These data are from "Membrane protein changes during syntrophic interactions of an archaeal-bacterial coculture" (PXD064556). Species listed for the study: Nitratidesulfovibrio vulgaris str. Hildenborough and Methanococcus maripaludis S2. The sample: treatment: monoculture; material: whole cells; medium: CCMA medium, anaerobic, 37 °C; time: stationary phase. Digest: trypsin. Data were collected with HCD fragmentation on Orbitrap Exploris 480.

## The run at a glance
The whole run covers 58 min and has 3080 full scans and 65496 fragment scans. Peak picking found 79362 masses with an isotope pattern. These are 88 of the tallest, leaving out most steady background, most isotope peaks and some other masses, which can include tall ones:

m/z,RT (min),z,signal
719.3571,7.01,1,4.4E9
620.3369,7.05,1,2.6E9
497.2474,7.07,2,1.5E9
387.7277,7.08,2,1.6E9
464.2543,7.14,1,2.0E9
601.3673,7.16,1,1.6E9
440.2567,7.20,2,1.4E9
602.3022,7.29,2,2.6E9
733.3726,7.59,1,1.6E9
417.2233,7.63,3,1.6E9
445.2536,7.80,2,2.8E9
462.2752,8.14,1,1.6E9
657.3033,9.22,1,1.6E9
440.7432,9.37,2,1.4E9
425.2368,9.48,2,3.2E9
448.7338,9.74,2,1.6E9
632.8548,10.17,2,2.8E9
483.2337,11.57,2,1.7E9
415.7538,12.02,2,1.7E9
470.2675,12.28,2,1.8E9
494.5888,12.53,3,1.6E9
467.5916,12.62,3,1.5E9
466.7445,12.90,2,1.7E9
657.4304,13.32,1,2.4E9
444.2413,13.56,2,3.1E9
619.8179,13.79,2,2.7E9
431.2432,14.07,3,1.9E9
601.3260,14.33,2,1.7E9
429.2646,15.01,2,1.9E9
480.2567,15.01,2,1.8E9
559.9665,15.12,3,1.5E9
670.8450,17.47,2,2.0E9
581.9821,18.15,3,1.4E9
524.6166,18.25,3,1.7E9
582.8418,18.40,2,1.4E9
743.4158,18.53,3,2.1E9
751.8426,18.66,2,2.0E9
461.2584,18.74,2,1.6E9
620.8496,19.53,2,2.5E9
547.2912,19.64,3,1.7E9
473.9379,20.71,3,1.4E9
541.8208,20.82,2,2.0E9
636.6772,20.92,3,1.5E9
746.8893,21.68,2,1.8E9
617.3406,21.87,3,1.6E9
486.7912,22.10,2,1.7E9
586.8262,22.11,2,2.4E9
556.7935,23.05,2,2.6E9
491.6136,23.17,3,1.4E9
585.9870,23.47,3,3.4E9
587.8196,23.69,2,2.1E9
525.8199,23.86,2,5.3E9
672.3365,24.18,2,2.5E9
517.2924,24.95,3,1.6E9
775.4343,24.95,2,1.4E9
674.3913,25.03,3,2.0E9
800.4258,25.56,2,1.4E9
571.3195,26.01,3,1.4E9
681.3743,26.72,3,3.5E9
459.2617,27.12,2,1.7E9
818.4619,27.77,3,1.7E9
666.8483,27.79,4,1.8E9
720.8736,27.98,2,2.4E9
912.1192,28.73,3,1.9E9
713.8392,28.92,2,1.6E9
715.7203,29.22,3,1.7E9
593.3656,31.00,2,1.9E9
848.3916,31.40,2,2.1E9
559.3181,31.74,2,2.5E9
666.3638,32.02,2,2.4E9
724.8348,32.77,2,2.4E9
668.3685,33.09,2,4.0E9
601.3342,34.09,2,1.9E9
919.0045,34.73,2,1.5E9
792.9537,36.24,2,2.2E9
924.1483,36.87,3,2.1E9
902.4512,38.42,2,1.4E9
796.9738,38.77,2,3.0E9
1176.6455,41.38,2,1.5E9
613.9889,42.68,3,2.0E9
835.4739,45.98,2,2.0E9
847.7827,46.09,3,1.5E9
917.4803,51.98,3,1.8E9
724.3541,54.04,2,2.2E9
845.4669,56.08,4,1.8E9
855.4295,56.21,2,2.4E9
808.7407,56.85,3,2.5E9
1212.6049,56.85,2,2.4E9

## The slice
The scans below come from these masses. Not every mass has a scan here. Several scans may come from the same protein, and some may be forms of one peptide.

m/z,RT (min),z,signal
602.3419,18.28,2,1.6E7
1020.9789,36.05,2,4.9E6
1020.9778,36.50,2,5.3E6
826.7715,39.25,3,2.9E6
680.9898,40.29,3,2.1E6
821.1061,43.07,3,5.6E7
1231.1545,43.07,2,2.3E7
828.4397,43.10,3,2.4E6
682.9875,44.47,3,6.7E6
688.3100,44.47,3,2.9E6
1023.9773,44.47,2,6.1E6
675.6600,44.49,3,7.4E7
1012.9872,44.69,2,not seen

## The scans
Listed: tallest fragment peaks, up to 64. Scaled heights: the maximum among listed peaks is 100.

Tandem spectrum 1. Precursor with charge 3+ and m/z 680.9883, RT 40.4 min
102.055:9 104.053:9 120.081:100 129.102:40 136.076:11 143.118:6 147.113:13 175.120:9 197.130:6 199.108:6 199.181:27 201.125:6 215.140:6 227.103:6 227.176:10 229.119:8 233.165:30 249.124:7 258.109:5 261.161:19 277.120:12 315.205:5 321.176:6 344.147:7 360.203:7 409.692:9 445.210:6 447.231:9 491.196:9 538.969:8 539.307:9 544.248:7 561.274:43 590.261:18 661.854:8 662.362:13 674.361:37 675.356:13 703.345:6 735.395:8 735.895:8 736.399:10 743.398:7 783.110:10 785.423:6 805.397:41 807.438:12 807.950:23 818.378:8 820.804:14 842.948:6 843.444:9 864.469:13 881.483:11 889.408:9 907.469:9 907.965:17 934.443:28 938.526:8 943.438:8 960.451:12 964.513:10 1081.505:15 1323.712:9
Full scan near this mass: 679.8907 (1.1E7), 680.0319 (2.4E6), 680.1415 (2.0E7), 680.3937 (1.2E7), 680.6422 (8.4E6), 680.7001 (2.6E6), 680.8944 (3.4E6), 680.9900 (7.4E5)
Peaks accounted for:
m/z 175.120: y1+ +R
m/z 360.203: y3+ +GQ
m/z 447.231: y4+ +S
m/z 561.274: y5+ +N
m/z 674.361: y6+ +I
m/z 805.397: y7+ +M
m/z 934.443: y8+ +E
m/z 1081.505: y9+ +F
m/z 491.196: b4+
m/z 590.261: b5+ +V
m/z 703.345: b6+ +I
m/z 818.378: b7+ +D
m/z 889.408: b8+ +A
m/z 960.451: b9+ +A
m/z 544.248: y5-NH3+
m/z 943.438: b9-NH3+
m/z 675.356: a6+
m/z 201.125: int(ID-CO)
m/z 229.119: int(ID)
m/z 249.124: int(FE-CO)
m/z 258.109: int(DAA)
m/z 277.120: int(FE)
m/z 102.055: E immonium
m/z 104.053: M immonium
m/z 120.081: F immonium
Likeliest peptide: M(ox)NTQVIDAAFEMINSGQR
P(correct): 50%
Lower-ranked matches: M(ox)NTQVLDAAFEMINSGQR (50%)
I/L variants: identical fragment masses.

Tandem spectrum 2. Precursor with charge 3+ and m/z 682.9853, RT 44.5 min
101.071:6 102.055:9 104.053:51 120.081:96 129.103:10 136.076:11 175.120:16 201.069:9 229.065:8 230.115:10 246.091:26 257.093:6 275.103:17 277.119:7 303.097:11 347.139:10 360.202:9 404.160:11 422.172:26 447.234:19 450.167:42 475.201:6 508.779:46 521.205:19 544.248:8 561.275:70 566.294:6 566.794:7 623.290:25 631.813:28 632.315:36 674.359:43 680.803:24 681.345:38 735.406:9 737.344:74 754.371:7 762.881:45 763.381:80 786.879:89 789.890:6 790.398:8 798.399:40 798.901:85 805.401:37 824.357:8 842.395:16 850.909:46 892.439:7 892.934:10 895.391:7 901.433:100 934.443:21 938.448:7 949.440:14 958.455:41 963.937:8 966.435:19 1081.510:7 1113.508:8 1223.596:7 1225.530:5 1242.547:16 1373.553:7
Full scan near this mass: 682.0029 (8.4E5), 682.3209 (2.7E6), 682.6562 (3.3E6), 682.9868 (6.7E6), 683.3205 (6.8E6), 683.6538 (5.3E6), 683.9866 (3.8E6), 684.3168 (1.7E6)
Peaks accounted for:
m/z 175.120: y1+ +R
m/z 360.202: y3+ +GQ
m/z 447.234: y4+ +S
m/z 561.275: y5+ +N
m/z 674.359: y6+ +I
m/z 805.401: y7+ +M
m/z 934.443: y8+ +E
m/z 1081.510: y9+ +F
m/z 1223.596: y11+ +AA
m/z 680.803: y12++ +D(na)
m/z 737.344: y13++ +I
m/z 786.879: y14++ +V
m/z 850.909: y15++ +Q
m/z 901.433: y16++ +T
m/z 958.455: y17++ +N
m/z 246.091: b2+ +MN
m/z 347.139: b3+ +T
m/z 475.201: b4+ +Q
m/z 824.357: b7+ +VID(na)
m/z 895.391: b8+ +A
m/z 966.435: b9+ +A
m/z 1113.508: b10+ +F
m/z 1242.547: b11+ +E
m/z 544.248: y5-NH3+
m/z 842.395: y15-NH3++
m/z 949.440: y17-H2O++
m/z 229.065: b2-NH3+
m/z 1225.530: b11-NH3+
m/z 230.115: int(TQ)
m/z 277.119: int(FE)
m/z 101.071: Q immonium
m/z 102.055: E immonium
m/z 104.053: M immonium
m/z 120.081: F immonium
Likeliest peptide: MNTQVIDAAFEMINSGQR and a sodium ion in place of a proton (+21.982 Da), position not fixed by the fragments
P(correct): 75%
Lower-ranked matches: MNTQVLDAAFEMINSGQR plus a sodium ion in place of a proton (+21.982 Da), site not determined (15%)
I/L variants: identical fragment masses.

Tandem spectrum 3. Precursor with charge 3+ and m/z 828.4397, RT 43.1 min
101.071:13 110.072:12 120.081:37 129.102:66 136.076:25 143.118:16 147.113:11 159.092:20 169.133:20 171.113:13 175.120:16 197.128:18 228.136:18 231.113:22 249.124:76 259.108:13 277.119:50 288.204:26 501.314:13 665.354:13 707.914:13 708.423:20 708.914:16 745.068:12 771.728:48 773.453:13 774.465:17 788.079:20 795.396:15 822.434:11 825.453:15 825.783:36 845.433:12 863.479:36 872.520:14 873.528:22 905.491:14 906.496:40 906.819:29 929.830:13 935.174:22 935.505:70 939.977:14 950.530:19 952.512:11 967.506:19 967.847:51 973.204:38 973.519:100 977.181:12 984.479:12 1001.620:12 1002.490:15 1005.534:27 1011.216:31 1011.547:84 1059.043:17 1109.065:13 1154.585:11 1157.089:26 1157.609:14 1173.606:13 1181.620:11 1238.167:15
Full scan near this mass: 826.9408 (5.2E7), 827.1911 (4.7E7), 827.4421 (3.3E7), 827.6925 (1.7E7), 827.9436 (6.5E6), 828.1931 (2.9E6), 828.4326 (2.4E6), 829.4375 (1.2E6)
Peaks accounted for:
m/z 147.113: y1+ +K
m/z 984.479: y8+
m/z 1154.585: y10+ +GI
m/z 1002.490: y17++
m/z 1059.043: y18++ +I
m/z 1157.089: y20++ +PV
m/z 771.728: y20+++
m/z 171.113: b2+ +VA
m/z 665.354: b12++
m/z 129.102: y1-H2O+
m/z 143.118: a2+
m/z 822.434: prec-H2O+++
m/z 136.076: Y immonium
Likeliest peptide: VAPVIDENDKLIGIITDYDVMK with a sodium ion in place of a proton (+21.982 Da) (unlocalised)
P(correct): 40%

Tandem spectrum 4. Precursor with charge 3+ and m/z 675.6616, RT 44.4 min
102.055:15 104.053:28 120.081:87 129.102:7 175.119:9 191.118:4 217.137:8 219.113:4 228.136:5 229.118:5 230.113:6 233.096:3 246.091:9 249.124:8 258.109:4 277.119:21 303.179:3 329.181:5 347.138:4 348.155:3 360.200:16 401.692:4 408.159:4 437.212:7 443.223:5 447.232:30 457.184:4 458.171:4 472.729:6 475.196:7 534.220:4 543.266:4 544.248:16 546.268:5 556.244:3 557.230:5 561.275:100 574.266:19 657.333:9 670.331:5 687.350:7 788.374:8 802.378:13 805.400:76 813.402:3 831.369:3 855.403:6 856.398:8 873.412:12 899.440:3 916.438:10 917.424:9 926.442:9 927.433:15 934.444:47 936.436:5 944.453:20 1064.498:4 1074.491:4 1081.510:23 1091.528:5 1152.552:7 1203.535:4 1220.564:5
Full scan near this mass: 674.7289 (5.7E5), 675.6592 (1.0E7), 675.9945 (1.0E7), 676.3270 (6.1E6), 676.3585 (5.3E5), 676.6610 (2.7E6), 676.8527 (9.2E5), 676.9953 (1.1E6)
Peaks accounted for:
m/z 175.119: y1+ +R
m/z 303.179: y2+ +Q
m/z 360.200: y3+ +G
m/z 447.232: y4+ +S
m/z 561.275: y5+ +N
m/z 805.400: y7+ +MI
m/z 934.444: y8+ +E
m/z 1081.510: y9+ +F
m/z 1152.552: y10+ +A
m/z 246.091: b2+ +MN
m/z 347.138: b3+ +T
m/z 475.196: b4+ +Q
m/z 574.266: b5+ +V
m/z 687.350: b6+ +I
m/z 802.378: b7+ +D
m/z 873.412: b8+ +A
m/z 944.453: b9+ +A
m/z 1091.528: b10+ +F
m/z 1220.564: b11+ +E
m/z 543.266: y5-H2O+
m/z 544.248: y5-NH3+
m/z 657.333: y6-NH3+
m/z 788.374: y7-NH3+
m/z 916.438: y8-H2O+
m/z 917.424: y8-NH3+
m/z 457.184: b4-H2O+
m/z 458.171: b4-NH3+
m/z 670.331: b6-NH3+
m/z 855.403: b8-H2O+
m/z 926.442: b9-H2O+
m/z 927.433: b9-NH3+
m/z 1074.491: b10-NH3+
m/z 1203.535: b11-NH3+
m/z 546.268: a5+
m/z 191.118: int(AF-CO)
m/z 219.113: int(AF)
m/z 228.136: int(QV)
m/z 229.118: int(ID)
m/z 230.113: int(TQ)
m/z 249.124: int(FE-CO)
m/z 258.109: int(DAA)
m/z 277.119: int(FE)
m/z 329.181: int(TQV)
m/z 348.155: int(AFE)
m/z 408.159: int(FEM)
m/z 443.223: int(NTQV)
m/z 102.055: E immonium
m/z 104.053: M immonium
m/z 120.081: F immonium
Likeliest peptide: MNTQVIDAAFEMINSGQR
P(correct): 50%
Lower-ranked matches: MNTQVLDAAFEMINSGQR (50%)
I/L variants: identical fragment masses.

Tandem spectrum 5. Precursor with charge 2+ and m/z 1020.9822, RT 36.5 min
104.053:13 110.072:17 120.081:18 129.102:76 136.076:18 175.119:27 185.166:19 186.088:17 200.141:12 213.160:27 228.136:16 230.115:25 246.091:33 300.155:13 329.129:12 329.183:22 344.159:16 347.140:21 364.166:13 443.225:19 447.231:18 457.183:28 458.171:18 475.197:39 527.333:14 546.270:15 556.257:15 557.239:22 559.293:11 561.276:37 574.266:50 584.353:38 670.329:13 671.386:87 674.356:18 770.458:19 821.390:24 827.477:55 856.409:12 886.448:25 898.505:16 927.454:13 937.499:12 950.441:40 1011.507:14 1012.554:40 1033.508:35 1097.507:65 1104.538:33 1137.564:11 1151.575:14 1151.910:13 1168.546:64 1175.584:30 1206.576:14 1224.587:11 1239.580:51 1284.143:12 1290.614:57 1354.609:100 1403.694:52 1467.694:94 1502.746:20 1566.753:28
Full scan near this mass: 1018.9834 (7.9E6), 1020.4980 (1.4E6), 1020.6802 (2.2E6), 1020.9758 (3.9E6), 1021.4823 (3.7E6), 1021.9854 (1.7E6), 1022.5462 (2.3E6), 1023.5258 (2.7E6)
Peaks accounted for:
m/z 175.119: y1+ +R
m/z 447.231: y4+ +SGQ
m/z 561.276: y5+ +N
m/z 674.356: y6+ +I
m/z 821.390: y7+ +M(ox)
m/z 950.441: y8+ +E
m/z 1097.507: y9+ +F
m/z 1168.546: y10+ +A
m/z 1239.580: y11+ +A
m/z 1354.609: y12+ +D
m/z 1467.694: y13+ +I
m/z 1566.753: y14+ +V
m/z 246.091: b2+ +MN
m/z 347.140: b3+ +T
m/z 475.197: b4+ +Q
m/z 574.266: b5+ +V
m/z 1033.508: y9-CH4SO+
m/z 1104.538: y10-CH4SO+
m/z 1175.584: y11-CH4SO+
m/z 1290.614: y12-CH4SO+
m/z 1403.694: y13-CH4SO+
m/z 329.129: b3-H2O+
m/z 457.183: b4-H2O+
m/z 458.171: b4-NH3+
m/z 556.257: b5-H2O+
m/z 557.239: b5-NH3+
m/z 670.329: b6-NH3+
m/z 546.270: a5+
m/z 185.166: int(VI-CO)
m/z 186.088: int(GQ)
m/z 200.141: int(QV-CO)
m/z 213.160: int(VI)
m/z 228.136: int(QV)
m/z 230.115: int(TQ)
m/z 300.155: int(IDA)
m/z 329.183: int(TQV)
m/z 344.159: int(NTQ)
m/z 443.225: int(NTQV)
m/z 104.053: M immonium
m/z 120.081: F immonium
Likeliest peptide: MNTQVIDAAFEM(ox)INSGQR
P(correct): 50%
Lower-ranked matches: MNTQVLDAAFEM(ox)INSGQR (50%)
I/L variants: identical fragment masses.

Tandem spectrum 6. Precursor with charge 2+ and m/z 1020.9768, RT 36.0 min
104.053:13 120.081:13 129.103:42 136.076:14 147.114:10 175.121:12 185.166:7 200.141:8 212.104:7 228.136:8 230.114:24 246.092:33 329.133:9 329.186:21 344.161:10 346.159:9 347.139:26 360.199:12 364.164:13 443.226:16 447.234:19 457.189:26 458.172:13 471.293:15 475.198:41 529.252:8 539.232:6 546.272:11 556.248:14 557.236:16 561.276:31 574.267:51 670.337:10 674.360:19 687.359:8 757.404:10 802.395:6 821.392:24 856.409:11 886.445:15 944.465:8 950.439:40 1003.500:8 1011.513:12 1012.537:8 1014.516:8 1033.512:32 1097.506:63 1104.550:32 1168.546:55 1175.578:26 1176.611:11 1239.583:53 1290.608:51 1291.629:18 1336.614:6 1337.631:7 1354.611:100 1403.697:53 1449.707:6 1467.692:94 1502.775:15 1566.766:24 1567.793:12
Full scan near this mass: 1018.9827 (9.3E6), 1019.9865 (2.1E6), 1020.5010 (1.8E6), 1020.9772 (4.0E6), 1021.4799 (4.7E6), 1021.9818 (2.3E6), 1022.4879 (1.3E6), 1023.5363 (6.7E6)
Peaks accounted for:
m/z 175.121: y1+ +R
m/z 360.199: y3+ +GQ
m/z 447.234: y4+ +S
m/z 561.276: y5+ +N
m/z 674.360: y6+ +I
m/z 821.392: y7+ +M(ox)
m/z 950.439: y8+ +E
m/z 1097.506: y9+ +F
m/z 1168.546: y10+ +A
m/z 1239.583: y11+ +A
m/z 1354.611: y12+ +D
m/z 1467.692: y13+ +I
m/z 1566.766: y14+ +V
m/z 246.092: b2+ +MN
m/z 347.139: b3+ +T
m/z 475.198: b4+ +Q
m/z 574.267: b5+ +V
m/z 886.445: y8-CH4SO+
m/z 1033.512: y9-CH4SO+
m/z 1104.550: y10-CH4SO+
m/z 1175.578: y11-CH4SO+
m/z 1290.608: y12-CH4SO+
m/z 1403.697: y13-CH4SO+
m/z 1502.775: y14-CH4SO+
m/z 329.133: b3-H2O+
m/z 457.189: b4-H2O+
m/z 458.172: b4-NH3+
m/z 557.236: b5-NH3+
m/z 546.272: a5+
m/z 200.141: int(QV-CO)
m/z 212.104: int(TQ-H2O)
m/z 228.136: int(QV)
m/z 230.114: int(TQ)
m/z 329.186: int(TQV)
m/z 443.226: int(NTQV)
m/z 104.053: M immonium
m/z 120.081: F immonium
Likeliest peptide: MNTQVIDAAFEM(ox)INSGQR
P(correct): 50%
Lower-ranked matches: MNTQVLDAAFEM(ox)INSGQR (50%)
I/L variants: identical fragment masses.

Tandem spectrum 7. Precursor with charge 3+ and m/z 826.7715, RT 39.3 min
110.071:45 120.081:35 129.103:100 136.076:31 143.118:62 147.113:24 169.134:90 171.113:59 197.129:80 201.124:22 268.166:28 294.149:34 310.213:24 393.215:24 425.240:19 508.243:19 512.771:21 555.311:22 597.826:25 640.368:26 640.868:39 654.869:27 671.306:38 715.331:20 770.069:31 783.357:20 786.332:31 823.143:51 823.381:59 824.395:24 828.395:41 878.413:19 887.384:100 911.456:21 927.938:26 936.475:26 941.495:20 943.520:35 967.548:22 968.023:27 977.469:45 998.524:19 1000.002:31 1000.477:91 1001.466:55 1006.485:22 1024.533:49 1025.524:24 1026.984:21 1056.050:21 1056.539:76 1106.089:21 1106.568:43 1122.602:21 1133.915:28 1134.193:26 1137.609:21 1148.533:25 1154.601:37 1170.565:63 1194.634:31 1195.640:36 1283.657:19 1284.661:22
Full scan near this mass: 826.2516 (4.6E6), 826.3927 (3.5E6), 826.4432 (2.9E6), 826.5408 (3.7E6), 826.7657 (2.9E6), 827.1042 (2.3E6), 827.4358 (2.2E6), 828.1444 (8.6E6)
Peaks accounted for:
m/z 147.113: y1+ +K
m/z 294.149: y2+ +M(ox)
m/z 393.215: y3+ +V
m/z 508.243: y4+ +D
m/z 671.306: y5+ +Y
m/z 786.332: y6+ +D
m/z 887.384: y7+ +T
m/z 1000.477: y8+ +I
m/z 1170.565: y10+ +GI
m/z 1283.657: y11+ +I
m/z 1056.050: y18++
m/z 171.113: b2+ +VA
m/z 268.166: b3+ +P
m/z 1194.634: b11+
m/z 597.826: b11++
m/z 129.103: y1-H2O+
m/z 823.381: y7-CH4SO+
m/z 1106.568: y10-CH4SO+
m/z 143.118: a2+
m/z 310.213: int(PVI)
m/z 425.240: int(PVID)
m/z 136.076: Y immonium
m/z 1195.640: b11+ isotope
m/z 1284.661: y11+ isotope
Likeliest peptide: VAPVIDENDKLIGIITDYDVM(ox)K picked at isotope +1
P(correct): 98%

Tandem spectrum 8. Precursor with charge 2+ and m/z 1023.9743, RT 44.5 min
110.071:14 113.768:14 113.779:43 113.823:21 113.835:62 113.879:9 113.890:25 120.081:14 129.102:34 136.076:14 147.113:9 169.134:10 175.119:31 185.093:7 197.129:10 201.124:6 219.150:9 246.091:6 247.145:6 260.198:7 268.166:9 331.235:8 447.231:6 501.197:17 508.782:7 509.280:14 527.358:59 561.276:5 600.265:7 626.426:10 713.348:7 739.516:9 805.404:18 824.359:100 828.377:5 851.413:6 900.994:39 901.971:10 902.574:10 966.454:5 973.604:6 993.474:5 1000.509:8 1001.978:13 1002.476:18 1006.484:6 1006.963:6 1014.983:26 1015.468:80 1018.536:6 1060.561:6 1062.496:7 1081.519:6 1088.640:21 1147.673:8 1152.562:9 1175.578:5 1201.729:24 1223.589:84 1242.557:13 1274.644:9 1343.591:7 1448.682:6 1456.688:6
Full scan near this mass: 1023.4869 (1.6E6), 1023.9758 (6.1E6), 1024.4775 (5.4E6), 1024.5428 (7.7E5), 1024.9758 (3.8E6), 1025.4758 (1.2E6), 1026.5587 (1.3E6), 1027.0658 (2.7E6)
Peaks accounted for:
m/z 175.119: y1+ +R
m/z 447.231: y4+ +SGQ
m/z 561.276: y5+ +N
m/z 805.404: y7+ +MI
m/z 1081.519: y9+ +FE
m/z 1152.562: y10+ +A
m/z 1223.589: y11+ +A
m/z 246.091: b2+ +MN
m/z 824.359: b7+
m/z 1242.557: b11+
m/z 1343.591: y12-NH3+
m/z 1014.983: prec-H2O++
m/z 1015.468: prec-NH3++
m/z 120.081: F immonium
Likeliest peptide: MNTQVIDAAFEMINSGQR plus a sodium ion in place of a proton (+21.982 Da), site not determined
P(correct): 35%
Lower-ranked matches: MNTQVLDAAFEMINSGQR + a sodium ion in place of a proton (+21.982 Da) (site open) (5%)
I/L variants: identical fragment masses.

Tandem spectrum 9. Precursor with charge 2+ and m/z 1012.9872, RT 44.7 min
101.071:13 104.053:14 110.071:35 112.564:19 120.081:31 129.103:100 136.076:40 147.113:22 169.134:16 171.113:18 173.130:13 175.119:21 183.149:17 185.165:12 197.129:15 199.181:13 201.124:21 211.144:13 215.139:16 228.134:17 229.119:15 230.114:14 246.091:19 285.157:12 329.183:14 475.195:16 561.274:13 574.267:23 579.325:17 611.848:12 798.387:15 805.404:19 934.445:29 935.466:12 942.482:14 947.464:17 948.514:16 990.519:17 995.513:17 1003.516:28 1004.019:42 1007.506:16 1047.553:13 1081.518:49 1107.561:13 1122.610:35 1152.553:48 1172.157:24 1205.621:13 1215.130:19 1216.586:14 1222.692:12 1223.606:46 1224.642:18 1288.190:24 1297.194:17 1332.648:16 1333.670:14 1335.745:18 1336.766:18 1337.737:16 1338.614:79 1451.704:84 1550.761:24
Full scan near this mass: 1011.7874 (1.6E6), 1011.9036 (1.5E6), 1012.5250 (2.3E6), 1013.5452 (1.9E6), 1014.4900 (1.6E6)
Peaks accounted for:
m/z 175.119: y1+ +R
m/z 561.274: y5+
m/z 805.404: y7+ +MI
m/z 934.445: y8+ +E
m/z 1081.518: y9+ +F
m/z 1152.553: y10+ +A
m/z 1223.606: y11+ +A
m/z 1338.614: y12+ +D
m/z 1451.704: y13+ +I
m/z 1550.761: y14+ +V
m/z 947.464: y17++ +NTQ
m/z 246.091: b2+ +MN
m/z 475.195: b4+ +TQ
m/z 574.267: b5+ +V
m/z 329.183: int(TQV)
m/z 101.071: Q immonium
m/z 104.053: M immonium
m/z 120.081: F immonium
Likeliest peptide: MNTQVIDAAFEMINSGQR
P(correct): 50%
Lower-ranked matches: MNTQVLDAAFEMINSGQR (50%)
I/L variants: identical fragment masses.

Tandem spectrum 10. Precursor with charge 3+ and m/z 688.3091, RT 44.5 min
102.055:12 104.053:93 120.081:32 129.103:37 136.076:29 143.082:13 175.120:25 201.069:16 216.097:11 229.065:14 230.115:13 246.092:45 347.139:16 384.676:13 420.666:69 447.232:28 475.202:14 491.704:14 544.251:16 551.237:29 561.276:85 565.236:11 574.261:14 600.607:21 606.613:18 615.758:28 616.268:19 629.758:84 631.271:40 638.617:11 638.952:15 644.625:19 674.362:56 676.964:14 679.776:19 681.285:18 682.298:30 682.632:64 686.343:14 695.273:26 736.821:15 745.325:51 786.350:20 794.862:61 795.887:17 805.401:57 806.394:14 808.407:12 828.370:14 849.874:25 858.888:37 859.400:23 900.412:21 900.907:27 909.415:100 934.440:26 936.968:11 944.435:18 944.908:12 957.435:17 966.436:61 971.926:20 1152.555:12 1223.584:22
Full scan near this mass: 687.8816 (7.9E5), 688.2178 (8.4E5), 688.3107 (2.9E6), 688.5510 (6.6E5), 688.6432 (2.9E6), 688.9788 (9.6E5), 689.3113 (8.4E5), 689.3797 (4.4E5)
Peaks accounted for:
m/z 175.120: y1+ +R
m/z 447.232: y4+ +SGQ
m/z 561.276: y5+ +N
m/z 674.362: y6+ +I
m/z 805.401: y7+ +M
m/z 934.440: y8+ +E
m/z 1152.555: y10+ +AF
m/z 1223.584: y11+ +A
m/z 745.325: y13++ +ID(k)
m/z 794.862: y14++ +V
m/z 858.888: y15++ +Q
m/z 909.415: y16++ +T
m/z 606.613: y16+++
m/z 966.436: y17++ +N
m/z 644.625: y17+++
m/z 246.092: b2+ +MN
m/z 347.139: b3+ +T
m/z 475.202: b4+ +Q
m/z 574.261: b5+ +V
m/z 544.251: y5-NH3+
m/z 679.776: y12-H2O++
m/z 736.821: y13-NH3++
m/z 786.350: y14-NH3++
m/z 849.874: y15-H2O++
m/z 900.412: y16-H2O++
m/z 900.907: y16-NH3++
m/z 957.435: y17-H2O++
m/z 229.065: b2-NH3+
m/z 682.298: prec-H2O+++
m/z 682.632: prec-NH3+++
m/z 143.082: int(AA)
m/z 216.097: int(NT)
m/z 230.115: int(TQ)
m/z 102.055: E immonium
m/z 104.053: M immonium
m/z 120.081: F immonium
Likeliest peptide: MNTQVIDAAFEMINSGQR plus a potassium ion in place of a proton (+37.956 Da), site not determined
P(correct): 75%
Lower-ranked matches: MNTQVLDAAFEMINSGQR plus a potassium ion in place of a proton (+37.956 Da), site not determined (15%)
I/L variants: identical fragment masses.

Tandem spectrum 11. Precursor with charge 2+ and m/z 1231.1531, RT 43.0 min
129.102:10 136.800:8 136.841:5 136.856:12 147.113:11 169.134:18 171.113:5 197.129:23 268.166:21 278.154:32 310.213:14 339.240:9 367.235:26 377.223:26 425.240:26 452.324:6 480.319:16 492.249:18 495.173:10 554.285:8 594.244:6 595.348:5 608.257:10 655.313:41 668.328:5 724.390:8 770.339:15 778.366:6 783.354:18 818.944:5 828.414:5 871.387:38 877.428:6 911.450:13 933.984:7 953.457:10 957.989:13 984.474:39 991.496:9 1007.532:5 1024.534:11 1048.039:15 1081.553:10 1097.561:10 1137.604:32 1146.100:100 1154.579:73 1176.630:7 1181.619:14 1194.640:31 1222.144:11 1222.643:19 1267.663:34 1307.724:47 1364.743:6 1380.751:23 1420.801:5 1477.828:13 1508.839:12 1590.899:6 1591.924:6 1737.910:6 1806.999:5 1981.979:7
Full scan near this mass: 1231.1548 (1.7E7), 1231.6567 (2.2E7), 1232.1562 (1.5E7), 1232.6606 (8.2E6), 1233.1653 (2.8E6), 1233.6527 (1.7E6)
Peaks accounted for:
m/z 147.113: y1+ +K
m/z 278.154: y2+ +M
m/z 377.223: y3+ +V
m/z 492.249: y4+ +D
m/z 655.313: y5+ +Y
m/z 770.339: y6+ +D
m/z 871.387: y7+ +T
m/z 984.474: y8+ +I
m/z 1097.561: y9+ +I
m/z 1154.579: y10+ +G
m/z 1267.663: y11+ +I
m/z 1380.751: y12+ +L
m/z 1508.839: y13+ +K
m/z 1737.910: y15+ +ND
m/z 933.984: y16++ +E
m/z 1981.979: y17+ +D
m/z 991.496: y17++
m/z 1048.039: y18++ +I
m/z 1146.100: y20++ +PV
m/z 1181.619: y21++ +A
m/z 171.113: b2+ +VA
m/z 268.166: b3+ +P
m/z 367.235: b4+ +V
m/z 480.319: b5+ +I
m/z 595.348: b6+ +D
m/z 724.390: b7+ +E
m/z 953.457: b9+ +ND
m/z 1081.553: b10+ +K
m/z 1194.640: b11+ +L
m/z 1307.724: b12+ +I
m/z 1364.743: b13+ +G
m/z 1477.828: b14+ +I
m/z 1806.999: b17+ +ITD
m/z 129.102: y1-H2O+
m/z 1176.630: b11-H2O+
m/z 339.240: a4+
m/z 452.324: a5+
m/z 1222.144: prec-H2O++
m/z 1222.643: prec-NH3++
m/z 169.134: int(PV-CO)
m/z 197.129: int(PV)
m/z 310.213: int(PVI)
m/z 425.240: int(PVID)
m/z 495.173: int(TDYD)
m/z 554.285: int(PVIDE)
m/z 668.328: int(PVIDEN)
Likeliest peptide: VAPVIDENDKLIGIITDYDVMK
P(correct): 99%

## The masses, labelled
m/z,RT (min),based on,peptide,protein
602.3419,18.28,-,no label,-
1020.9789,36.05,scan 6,MNTQVIDAAFEM(ox)INSGQR (I or L uncertain),CBS domain-containing protein (Q6LYH5)
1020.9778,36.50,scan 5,MNTQVIDAAFEM(ox)INSGQR (I or L uncertain),CBS domain-containing protein (Q6LYH5)
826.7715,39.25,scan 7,VAPVIDENDKLIGIITDYDVM(ox)K picked at isotope +1,CBS domain-containing protein (Q6LYH5)
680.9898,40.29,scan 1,M(ox)NTQVIDAAFEMINSGQR (I or L uncertain),CBS domain-containing protein (Q6LYH5)
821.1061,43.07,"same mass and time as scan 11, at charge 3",VAPVIDENDKLIGIITDYDVMK,CBS domain-containing protein (Q6LYH5)
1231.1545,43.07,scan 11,VAPVIDENDKLIGIITDYDVMK,CBS domain-containing protein (Q6LYH5)
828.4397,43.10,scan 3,VAPVIDENDKLIGIITDYDVMK + a sodium ion in place of a proton (+21.982 Da) (site open) (only a guess),"CBS domain-containing protein (Q6LYH5), if the peptide is right"
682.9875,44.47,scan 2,"MNTQVIDAAFEMINSGQR plus a sodium ion in place of a proton (+21.982 Da), site not determined (I or L uncertain)",CBS domain-containing protein (Q6LYH5)
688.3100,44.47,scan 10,"MNTQVIDAAFEMINSGQR plus a potassium ion in place of a proton (+37.956 Da), site not determined (I or L uncertain)",CBS domain-containing protein (Q6LYH5)
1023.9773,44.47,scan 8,MNTQVIDAAFEMINSGQR with a sodium ion in place of a proton (+21.982 Da) (unlocalised) (only a guess),"CBS domain-containing protein (Q6LYH5), if the peptide is right"
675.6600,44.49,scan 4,MNTQVIDAAFEMINSGQR (I or L uncertain),CBS domain-containing protein (Q6LYH5)
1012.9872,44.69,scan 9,MNTQVIDAAFEMINSGQR (I or L uncertain),CBS domain-containing protein (Q6LYH5)

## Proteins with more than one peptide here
- Scans 1, 2, 4, 5, 6, 7, 9, 10 and 11: 2 peptides of CBS domain-containing protein (MMP1016, Q6LYH5). These scans cover residues 75-114 of its 413 residues. Scans 3 and 8 may belong here too.